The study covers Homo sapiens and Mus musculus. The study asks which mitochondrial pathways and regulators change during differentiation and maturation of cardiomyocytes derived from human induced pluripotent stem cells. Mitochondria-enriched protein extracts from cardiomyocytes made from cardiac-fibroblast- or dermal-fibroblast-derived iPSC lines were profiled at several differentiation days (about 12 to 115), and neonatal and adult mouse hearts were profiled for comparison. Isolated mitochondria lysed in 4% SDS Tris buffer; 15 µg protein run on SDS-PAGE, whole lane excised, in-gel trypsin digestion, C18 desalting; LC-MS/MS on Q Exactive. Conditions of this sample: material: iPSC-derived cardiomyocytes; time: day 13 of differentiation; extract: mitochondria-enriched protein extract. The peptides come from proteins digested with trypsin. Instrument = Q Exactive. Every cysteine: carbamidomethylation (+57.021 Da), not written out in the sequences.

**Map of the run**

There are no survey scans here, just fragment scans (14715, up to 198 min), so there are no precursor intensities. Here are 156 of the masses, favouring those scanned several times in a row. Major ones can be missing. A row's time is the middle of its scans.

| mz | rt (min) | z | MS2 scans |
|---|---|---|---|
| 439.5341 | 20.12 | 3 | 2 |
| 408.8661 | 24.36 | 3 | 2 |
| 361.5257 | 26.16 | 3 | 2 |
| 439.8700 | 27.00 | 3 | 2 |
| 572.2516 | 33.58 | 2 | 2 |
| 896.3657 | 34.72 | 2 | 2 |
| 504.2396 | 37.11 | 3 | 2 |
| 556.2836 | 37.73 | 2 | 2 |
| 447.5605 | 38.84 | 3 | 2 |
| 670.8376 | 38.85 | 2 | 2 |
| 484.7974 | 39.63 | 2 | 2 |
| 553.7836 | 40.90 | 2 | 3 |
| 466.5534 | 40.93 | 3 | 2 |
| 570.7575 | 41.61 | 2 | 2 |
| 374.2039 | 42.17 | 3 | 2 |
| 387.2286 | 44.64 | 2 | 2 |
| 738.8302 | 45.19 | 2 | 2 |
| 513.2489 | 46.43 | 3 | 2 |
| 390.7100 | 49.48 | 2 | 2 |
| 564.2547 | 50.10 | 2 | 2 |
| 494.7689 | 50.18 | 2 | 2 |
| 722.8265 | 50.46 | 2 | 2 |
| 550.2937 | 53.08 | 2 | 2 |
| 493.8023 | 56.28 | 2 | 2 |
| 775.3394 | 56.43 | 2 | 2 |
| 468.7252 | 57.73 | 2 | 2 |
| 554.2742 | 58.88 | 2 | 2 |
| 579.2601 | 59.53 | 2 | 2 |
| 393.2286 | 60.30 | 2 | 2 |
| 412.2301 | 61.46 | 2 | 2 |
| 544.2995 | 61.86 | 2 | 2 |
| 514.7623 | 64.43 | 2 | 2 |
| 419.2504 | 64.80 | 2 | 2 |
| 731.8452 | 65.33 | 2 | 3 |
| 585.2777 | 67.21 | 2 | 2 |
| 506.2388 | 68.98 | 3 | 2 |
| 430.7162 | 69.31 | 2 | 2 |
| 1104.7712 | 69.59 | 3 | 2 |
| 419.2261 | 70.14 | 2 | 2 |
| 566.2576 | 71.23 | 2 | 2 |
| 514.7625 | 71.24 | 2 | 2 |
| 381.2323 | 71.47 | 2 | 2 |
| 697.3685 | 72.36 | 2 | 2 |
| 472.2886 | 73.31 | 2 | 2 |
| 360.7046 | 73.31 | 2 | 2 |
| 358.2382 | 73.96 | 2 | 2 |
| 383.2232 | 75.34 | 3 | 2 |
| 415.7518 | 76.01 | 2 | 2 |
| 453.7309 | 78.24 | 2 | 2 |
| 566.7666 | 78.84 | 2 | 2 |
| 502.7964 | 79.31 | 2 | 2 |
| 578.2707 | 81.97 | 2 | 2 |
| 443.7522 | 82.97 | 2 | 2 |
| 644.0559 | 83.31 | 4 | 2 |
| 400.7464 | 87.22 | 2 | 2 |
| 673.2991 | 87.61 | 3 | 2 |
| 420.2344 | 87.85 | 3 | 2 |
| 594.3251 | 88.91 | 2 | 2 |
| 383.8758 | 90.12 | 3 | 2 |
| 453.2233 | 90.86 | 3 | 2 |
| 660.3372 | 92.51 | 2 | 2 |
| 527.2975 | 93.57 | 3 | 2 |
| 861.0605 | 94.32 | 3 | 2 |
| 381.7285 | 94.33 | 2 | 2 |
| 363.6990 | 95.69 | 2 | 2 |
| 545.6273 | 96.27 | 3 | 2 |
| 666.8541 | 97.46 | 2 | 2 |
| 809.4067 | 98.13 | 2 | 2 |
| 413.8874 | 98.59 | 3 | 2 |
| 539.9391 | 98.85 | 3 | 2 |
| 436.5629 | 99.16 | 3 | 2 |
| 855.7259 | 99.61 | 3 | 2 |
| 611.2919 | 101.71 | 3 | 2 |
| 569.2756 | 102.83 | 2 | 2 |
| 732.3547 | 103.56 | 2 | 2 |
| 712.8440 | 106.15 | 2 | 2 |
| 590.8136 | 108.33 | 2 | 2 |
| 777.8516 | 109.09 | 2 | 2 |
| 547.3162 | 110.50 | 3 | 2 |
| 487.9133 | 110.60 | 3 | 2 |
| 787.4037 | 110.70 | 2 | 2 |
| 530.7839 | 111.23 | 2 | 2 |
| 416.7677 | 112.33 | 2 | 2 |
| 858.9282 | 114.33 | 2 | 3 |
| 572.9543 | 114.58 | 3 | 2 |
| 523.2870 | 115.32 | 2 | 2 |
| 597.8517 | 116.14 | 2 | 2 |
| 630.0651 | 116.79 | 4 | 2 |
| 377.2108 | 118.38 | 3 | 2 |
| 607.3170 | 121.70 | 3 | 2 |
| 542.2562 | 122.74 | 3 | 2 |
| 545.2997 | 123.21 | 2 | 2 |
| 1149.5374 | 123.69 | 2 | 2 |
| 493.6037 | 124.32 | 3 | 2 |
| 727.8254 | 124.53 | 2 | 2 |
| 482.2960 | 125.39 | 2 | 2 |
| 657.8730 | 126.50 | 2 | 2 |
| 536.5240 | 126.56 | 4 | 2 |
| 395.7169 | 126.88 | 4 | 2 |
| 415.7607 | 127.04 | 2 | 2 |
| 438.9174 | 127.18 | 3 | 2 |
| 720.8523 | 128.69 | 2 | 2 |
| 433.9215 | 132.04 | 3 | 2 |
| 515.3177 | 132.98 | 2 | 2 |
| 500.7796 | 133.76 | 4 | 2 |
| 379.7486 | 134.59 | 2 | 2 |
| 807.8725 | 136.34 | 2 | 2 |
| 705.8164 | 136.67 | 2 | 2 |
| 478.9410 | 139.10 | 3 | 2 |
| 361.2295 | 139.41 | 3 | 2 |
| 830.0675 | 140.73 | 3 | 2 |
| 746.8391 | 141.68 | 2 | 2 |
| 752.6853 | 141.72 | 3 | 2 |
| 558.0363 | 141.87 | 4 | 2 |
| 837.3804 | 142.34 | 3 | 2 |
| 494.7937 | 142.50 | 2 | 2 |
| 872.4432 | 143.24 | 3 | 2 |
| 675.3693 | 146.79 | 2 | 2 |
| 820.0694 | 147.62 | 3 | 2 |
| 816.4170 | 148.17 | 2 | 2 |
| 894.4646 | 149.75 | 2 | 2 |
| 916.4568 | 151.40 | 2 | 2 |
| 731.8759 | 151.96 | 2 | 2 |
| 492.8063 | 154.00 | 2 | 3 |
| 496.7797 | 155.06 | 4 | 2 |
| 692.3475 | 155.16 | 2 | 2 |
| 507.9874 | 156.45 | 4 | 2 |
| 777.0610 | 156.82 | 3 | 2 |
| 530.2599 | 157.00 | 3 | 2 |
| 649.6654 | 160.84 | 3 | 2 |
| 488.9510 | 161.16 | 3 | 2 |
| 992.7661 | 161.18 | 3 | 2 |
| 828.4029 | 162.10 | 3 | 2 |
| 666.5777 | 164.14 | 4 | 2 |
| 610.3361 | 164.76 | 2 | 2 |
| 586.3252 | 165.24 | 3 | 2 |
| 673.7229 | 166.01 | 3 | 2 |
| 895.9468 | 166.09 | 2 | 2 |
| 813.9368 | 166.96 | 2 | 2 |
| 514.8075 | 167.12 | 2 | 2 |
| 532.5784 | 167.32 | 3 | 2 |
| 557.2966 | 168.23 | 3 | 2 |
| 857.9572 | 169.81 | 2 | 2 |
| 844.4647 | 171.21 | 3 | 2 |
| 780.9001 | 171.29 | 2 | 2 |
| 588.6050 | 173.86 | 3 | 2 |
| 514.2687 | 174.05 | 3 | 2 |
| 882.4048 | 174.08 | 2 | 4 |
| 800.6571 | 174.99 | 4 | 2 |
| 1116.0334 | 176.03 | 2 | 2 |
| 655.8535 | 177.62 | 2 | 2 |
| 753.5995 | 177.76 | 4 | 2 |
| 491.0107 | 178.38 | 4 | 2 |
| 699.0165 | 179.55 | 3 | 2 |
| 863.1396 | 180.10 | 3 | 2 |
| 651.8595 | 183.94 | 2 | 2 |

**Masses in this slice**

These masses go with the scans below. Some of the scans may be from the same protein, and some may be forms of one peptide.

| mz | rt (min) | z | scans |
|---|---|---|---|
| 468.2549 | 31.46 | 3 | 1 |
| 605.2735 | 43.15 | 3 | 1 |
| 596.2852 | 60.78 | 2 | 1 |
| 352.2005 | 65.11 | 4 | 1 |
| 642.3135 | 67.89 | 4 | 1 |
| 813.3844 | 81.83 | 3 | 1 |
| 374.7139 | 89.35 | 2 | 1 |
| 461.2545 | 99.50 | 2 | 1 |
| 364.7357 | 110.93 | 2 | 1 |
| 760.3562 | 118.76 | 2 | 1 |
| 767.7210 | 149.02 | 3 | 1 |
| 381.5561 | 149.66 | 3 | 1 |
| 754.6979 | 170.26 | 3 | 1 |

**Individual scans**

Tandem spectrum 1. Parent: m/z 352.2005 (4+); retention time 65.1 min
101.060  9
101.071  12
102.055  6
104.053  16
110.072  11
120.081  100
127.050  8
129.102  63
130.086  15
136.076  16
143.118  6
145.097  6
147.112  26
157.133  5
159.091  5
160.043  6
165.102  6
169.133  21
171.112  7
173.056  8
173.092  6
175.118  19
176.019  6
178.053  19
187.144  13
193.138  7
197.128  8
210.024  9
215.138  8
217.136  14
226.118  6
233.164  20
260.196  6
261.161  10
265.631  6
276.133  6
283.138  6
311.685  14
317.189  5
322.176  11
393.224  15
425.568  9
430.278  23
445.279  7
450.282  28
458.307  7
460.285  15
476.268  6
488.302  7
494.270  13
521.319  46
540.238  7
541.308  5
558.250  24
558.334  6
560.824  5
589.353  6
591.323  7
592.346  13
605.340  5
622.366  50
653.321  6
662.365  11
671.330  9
Peak annotations: 147.112 y1; 450.282 y3; 521.319 y4; 261.161 y4++; 622.366 y5; 311.685 y5++; 560.824 y10++; 171.112 b2; 671.330 b7; 129.102 y1-H2O; 130.086 y1-NH3; 217.136 y3-NH3++; 605.340 y5-NH3; 653.321 b7-H2O; 143.118 a2; 102.055 imm(E); 120.081 imm(F)
Peptide matches:
#1 IGDKEGALTAFRK | secure, 99%
Protein: 26S proteasome non-ATPase regulatory subunit 6 (PSMD6, Q15008)

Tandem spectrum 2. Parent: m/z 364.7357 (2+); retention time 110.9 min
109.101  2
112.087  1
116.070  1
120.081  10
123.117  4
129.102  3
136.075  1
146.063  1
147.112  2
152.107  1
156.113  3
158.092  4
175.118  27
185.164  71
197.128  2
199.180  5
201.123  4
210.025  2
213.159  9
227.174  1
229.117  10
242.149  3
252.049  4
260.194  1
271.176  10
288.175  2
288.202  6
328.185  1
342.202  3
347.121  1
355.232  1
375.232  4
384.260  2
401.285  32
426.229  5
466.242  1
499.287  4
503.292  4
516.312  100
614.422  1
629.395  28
Peak annotations: nothing assigned
Peptide matches: unknown

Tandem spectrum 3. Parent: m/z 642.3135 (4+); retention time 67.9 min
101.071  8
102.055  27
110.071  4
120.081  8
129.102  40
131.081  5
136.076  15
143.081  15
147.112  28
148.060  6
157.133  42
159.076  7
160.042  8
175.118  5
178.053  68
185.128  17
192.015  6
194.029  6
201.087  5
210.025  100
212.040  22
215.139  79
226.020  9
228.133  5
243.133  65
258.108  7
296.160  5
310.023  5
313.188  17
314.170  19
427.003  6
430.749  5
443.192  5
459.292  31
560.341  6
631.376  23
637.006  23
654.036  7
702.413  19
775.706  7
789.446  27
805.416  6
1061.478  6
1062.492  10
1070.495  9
Peak annotations: 147.112 y1; 459.292 y4; 560.341 y5; 631.376 y6; 702.413 y7; 789.446 y8; 430.749 y9++; 1070.495 y21++; 243.133 b2; 314.170 b3; 129.102 y1-H2O; 296.160 b3-H2O; 215.139 a2; 313.188 internal PSK; 102.055 imm(E)
Peptide matches:
#1 LEAIEDDSVKETDSSSASAATPSKK | probable, 90%
Protein: Ubiquitin carboxyl-terminal hydrolase 14 (USP14, P54578)

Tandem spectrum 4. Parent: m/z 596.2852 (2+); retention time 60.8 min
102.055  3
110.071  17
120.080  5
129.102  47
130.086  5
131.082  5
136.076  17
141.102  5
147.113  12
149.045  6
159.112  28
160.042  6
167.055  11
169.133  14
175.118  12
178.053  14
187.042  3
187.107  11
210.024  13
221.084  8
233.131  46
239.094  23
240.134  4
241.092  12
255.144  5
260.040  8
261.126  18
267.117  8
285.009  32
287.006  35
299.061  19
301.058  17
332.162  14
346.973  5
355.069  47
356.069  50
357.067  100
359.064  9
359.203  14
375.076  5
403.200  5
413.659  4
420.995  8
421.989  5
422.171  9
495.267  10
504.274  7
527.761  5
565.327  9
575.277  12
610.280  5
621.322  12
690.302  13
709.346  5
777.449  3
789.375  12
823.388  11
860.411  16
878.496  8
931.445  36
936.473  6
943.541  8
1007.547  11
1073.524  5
Peak annotations: 175.118 y1; 359.203 y3; 575.277 y5; 690.302 y6; 789.375 y7; 860.411 y8; 931.445 y9; 261.126 b2; 332.162 b3; 403.200 b4; 255.144 y2-NH3; 233.131 a2
Peptide matches:
#1 M[Oxidation]IAAVDTDSPR | secure, 99%
Protein: Apoptosis regulator BAX (BAX, Q07812)

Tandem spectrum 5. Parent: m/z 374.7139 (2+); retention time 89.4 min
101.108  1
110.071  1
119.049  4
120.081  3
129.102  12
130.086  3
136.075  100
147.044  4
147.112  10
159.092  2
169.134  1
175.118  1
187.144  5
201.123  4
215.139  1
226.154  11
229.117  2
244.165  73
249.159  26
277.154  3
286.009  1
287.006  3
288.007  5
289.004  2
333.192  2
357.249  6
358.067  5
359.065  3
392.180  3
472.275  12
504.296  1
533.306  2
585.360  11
Peak annotations: nothing assigned
Peptide matches: no peptide assigned

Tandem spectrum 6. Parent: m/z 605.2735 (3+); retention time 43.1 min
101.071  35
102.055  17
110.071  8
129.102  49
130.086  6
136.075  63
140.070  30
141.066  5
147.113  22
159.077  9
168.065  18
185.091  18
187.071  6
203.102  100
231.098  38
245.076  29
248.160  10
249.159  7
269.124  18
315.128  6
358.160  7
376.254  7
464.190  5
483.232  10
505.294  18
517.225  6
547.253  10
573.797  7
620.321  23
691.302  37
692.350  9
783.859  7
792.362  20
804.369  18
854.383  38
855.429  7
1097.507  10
Peak annotations: 147.113 y1; 248.160 y2; 376.254 y3; 505.294 y4; 620.321 y5; 1097.507 y9; 792.362 y14++; 231.098 b2; 517.225 b5; 129.102 y1-H2O; 130.086 y1-NH3; 483.232 y8-NH3++; 783.859 y14-NH3++; 203.102 a2; 141.066 internal GT-H2O; 159.077 internal GT; 187.071 internal EG; 245.076 internal DE; 315.128 internal ADQ; 101.071 imm(Q); 102.055 imm(E); 136.075 imm(Y)
Peptide matches:
#1 TEGTQEADQYADEKTK | secure, 99%
Protein: A-kinase anchor protein 12 (AKAP12, Q02952)

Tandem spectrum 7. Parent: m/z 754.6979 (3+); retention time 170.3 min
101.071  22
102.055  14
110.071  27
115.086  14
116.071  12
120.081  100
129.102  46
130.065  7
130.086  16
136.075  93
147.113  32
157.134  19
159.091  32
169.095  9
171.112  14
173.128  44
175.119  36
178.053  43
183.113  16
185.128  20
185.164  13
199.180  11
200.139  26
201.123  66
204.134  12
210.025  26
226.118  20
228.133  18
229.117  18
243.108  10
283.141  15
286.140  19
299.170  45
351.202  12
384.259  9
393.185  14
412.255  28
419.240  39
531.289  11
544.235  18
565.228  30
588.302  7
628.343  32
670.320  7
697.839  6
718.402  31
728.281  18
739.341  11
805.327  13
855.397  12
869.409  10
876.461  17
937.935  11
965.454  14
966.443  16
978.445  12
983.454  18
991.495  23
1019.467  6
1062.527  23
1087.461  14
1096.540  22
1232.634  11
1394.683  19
Peak annotations: 175.119 y1; 419.240 y3; 718.402 y5; 991.495 y8; 1062.527 y9; 1232.634 y11; 201.123 b2; 805.327 b7; 1087.461 b10; 544.235 b10++; 183.113 b2-H2O; 173.128 a2; 157.134 internal LA-CO; 171.112 internal GL; 185.128 internal LA; 226.118 internal PQ; 283.141 internal PQG; 299.170 internal QGL; 101.071 imm(Q); 110.071 imm(H); 120.081 imm(F); 136.075 imm(Y); 159.091 imm(W)
Peptide matches:
#1 ISYHGSCPQGLADSAWIPFR | secure, 99%
Protein: C-type mannose receptor 2 (MRC2, Q9UBG0)

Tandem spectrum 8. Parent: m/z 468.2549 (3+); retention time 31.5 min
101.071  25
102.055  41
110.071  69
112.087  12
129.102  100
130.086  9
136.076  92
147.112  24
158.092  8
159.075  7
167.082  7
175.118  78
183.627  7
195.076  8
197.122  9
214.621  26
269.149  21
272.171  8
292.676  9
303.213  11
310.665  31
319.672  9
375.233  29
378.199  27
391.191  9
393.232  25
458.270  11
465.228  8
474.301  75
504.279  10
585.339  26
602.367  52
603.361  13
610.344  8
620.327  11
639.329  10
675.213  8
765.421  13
Peak annotations: 175.118 y1; 375.233 y3; 474.301 y4; 602.367 y5; 765.421 y6; 393.232 b3; 197.122 b3++; 269.149 b5++; 319.672 b6++; 465.228 b8++; 158.092 y1-NH3; 585.339 y5-NH3; 292.676 y5-H2O++; 620.327 b6-H2O; 310.665 b6-H2O++; 159.075 internal GT; 101.071 imm(Q); 110.071 imm(H); 112.087 imm(R-NH3); 136.076 imm(Y)
Peptide matches:
#1 RVHSGTYQVTVR | secure, 99%
Protein: Myosin-binding protein C, cardiac-type (MYBPC3, Q14896)

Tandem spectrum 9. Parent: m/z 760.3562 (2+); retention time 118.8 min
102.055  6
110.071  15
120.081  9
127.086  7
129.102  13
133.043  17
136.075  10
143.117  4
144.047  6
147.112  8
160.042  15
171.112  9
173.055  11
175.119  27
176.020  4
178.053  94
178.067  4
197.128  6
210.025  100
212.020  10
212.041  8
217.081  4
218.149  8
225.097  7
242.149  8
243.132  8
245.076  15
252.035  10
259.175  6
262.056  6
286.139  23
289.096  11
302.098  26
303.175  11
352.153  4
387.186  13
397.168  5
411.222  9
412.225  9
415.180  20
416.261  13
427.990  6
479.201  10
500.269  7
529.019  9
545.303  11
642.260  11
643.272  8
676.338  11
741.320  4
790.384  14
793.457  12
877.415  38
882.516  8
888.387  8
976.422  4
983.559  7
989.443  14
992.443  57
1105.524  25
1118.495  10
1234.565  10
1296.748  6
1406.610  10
Peak annotations: 175.119 y1; 303.175 y2; 416.261 y3; 545.303 y4; 676.338 y5; 790.384 y6; 877.415 y7; 992.443 y8; 1105.524 y9; 1234.565 y10; 1406.610 y12; 171.112 b2; 286.139 b3; 415.180 b4; 387.186 y6-NH3++; 397.168 b4-H2O; 143.117 a2; 302.098 internal GDE; 102.055 imm(E)
Peptide matches:
#1 IGDELDSNMELQR | secure, 99%
Protein: Apoptosis regulator BAX (BAX, Q07812)

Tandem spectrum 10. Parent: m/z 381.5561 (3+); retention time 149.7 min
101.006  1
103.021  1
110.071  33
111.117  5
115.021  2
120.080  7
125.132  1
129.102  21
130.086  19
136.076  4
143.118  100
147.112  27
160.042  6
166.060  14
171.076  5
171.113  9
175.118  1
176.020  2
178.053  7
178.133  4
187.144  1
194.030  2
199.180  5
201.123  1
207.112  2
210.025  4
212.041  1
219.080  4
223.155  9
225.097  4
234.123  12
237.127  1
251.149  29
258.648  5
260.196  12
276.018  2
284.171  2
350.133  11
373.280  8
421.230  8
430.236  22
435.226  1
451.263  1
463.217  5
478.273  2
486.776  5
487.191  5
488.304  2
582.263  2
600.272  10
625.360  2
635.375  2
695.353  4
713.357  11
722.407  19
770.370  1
Peak annotations: 147.112 y1; 260.196 y2; 373.280 y3; 187.144 y3++; 488.304 y4; 635.375 y5; 722.407 y6; 430.236 y7++; 486.776 y8++; 171.113 b2; 129.102 y1-H2O; 130.086 y1-NH3; 421.230 y7-H2O++; 143.118 a2; 223.155 internal LH-CO; 225.097 internal HS; 251.149 internal LH; 350.133 internal SFD; 451.263 internal LLHS; 463.217 internal SFDL; 487.191 internal HSFD; 110.071 imm(H); 120.080 imm(F)
Peptide matches:
#1 GLLHSFDLLK | secure, 99%
Protein: Eukaryotic translation initiation factor 2A (EIF2A, Q9BY44)

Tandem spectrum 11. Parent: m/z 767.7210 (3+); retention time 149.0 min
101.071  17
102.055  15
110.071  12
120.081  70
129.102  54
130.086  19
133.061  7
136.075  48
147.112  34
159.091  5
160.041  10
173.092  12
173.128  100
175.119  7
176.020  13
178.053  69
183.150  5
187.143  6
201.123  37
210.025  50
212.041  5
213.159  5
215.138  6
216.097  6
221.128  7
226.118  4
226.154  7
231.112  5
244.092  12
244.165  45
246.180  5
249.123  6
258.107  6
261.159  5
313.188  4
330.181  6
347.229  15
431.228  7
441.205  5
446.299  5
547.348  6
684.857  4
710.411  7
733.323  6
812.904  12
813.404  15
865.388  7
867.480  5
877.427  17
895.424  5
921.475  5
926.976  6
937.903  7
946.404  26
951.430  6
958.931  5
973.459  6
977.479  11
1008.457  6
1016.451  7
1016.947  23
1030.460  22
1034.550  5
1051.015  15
Peak annotations: 147.112 y1; 246.180 y2; 347.229 y3; 446.299 y4; 547.348 y5; 710.411 y6; 812.904 y15++; 877.427 y16++; 926.976 y17++; 977.479 y18++; 1051.015 y19++; 201.123 b2; 129.102 y1-H2O; 130.086 y1-NH3; 215.138 y4-NH3++; 330.181 b3-H2O; 431.228 b4-H2O; 173.128 a2; 221.128 internal FT-CO; 231.112 internal FT-H2O; 249.123 internal FT; 258.107 internal EGA; 261.159 internal IF; 102.055 imm(E); 120.081 imm(F); 136.075 imm(Y); 813.404 y15++ iso1
Peptide matches:
#1 SIFTVEGAEKEDEGVYTVTVK | secure, 99%
Protein: Myosin-binding protein C, cardiac-type (MYBPC3, Q14896)

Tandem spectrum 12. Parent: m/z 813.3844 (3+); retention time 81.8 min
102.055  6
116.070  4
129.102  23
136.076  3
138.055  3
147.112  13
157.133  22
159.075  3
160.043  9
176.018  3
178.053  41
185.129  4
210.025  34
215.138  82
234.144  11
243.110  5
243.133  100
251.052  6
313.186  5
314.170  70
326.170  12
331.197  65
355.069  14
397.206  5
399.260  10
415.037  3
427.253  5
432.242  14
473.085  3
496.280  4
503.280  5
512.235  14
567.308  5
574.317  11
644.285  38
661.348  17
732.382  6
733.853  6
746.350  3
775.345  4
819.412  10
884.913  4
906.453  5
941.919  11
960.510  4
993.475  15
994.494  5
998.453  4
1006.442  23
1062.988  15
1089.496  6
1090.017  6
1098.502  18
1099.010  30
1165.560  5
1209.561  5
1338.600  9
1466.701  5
Compared with scan 3, the neutral mass is about 128.09 Da lighter. The peaks in common include that scan's b2, b3 and y1. Shifted by that mass: that scan's y4 to 331.197 (y3 here), y5 to 432.242 (y4 here), y6 to 503.280 (y5 here), y7 to 574.317 (y6 here), y8 to 661.348 (y7 here).
Peak annotations: 147.112 y1; 234.144 y2; 331.197 y3; 432.242 y4; 503.280 y5; 574.317 y6; 661.348 y7; 732.382 y8; 819.412 y9; 906.453 y10; 993.475 y11; 1209.561 y13; 1338.600 y14; 1466.701 y15; 733.853 y15++; 941.919 y19++; 1006.442 y20++; 1062.988 y21++; 1098.502 y22++; 243.133 b2; 314.170 b3; 427.253 b4; 129.102 y1-H2O; 313.186 y3-H2O; 1089.496 y22-H2O++; 215.138 a2; 399.260 a4; 157.133 internal AI-CO; 159.075 internal SA; 185.129 internal AI; 102.055 imm(E); 1099.010 y22++ iso1
Peptide matches:
#1 LEAIEDDSVKETDSSSASAATPSK | secure, 99%
Protein: Ubiquitin carboxyl-terminal hydrolase 14 (USP14, P54578)

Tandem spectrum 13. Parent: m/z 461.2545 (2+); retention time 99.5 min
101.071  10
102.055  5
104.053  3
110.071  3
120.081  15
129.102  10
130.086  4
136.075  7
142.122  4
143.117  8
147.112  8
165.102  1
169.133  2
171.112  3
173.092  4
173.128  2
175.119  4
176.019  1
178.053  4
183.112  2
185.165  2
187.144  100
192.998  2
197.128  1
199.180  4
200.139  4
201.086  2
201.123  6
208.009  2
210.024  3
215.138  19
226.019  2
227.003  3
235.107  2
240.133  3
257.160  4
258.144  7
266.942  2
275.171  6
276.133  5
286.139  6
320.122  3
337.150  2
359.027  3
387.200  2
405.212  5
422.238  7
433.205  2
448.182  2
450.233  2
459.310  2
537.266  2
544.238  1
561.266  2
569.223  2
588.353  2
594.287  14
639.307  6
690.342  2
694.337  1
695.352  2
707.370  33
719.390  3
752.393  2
Peak annotations: 147.112 y1; 275.171 y2; 422.238 y3; 537.266 y4; 594.287 y5; 707.370 y6; 215.138 b2; 129.102 y1-H2O; 130.086 y1-NH3; 257.160 y2-H2O; 258.144 y2-NH3; 405.212 y3-NH3; 690.342 y6-NH3; 197.128 b2-H2O; 187.144 a2; 143.117 internal IG-CO; 171.112 internal IG; 276.133 internal FQ; 286.139 internal IGD; 320.122 internal GDF; 433.205 internal IGDF; 448.182 internal GDFQ; 101.071 imm(Q); 120.081 imm(F)
Peptide matches:
#1 TIIGDFQK | favoured, 70%
#2 TILGDFQK | outside chance, 25%
Mass alone cannot separate the I and L versions.
Protein: Synapse-associated protein 1 (SYAP1, Q96A49)

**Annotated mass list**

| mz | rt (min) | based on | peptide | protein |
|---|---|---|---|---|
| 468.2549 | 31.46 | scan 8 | RVHSGTYQVTVR | MYBPC3 |
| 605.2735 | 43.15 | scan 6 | TEGTQEADQYADEKTK | AKAP12 |
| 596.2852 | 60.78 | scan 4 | M[Oxidation]IAAVDTDSPR | BAX |
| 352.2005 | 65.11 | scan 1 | IGDKEGALTAFRK | PSMD6 |
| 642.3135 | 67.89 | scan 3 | LEAIEDDSVKETDSSSASAATPSKK | USP14 |
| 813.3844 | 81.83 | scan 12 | LEAIEDDSVKETDSSSASAATPSK | USP14 |
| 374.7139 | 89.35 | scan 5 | unlabelled | - |
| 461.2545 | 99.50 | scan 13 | TIIGDFQK (I or L uncertain) | SYAP1 |
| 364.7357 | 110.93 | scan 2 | unlabelled | - |
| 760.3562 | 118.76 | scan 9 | IGDELDSNMELQR | BAX |
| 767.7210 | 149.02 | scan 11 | SIFTVEGAEKEDEGVYTVTVK | MYBPC3 |
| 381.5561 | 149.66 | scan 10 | GLLHSFDLLK | EIF2A |
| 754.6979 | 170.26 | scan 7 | ISYHGSCPQGLADSAWIPFR | MRC2 |

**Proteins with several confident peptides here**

- Scans 3 and 12: 2 peptides of Ubiquitin carboxyl-terminal hydrolase 14 (USP14, P54578). These scans cover residues 215-239 of its 494 residues.
- Scans 4 and 9: 2 peptides of Apoptosis regulator BAX (BAX, Q07812). These scans cover residues 66-89 of its 192 residues.
- Scans 8 and 11: 2 peptides of Myosin-binding protein C, cardiac-type (MYBPC3, Q14896). These scans cover residues 734-754 and 1037-1048 of its 1274 residues.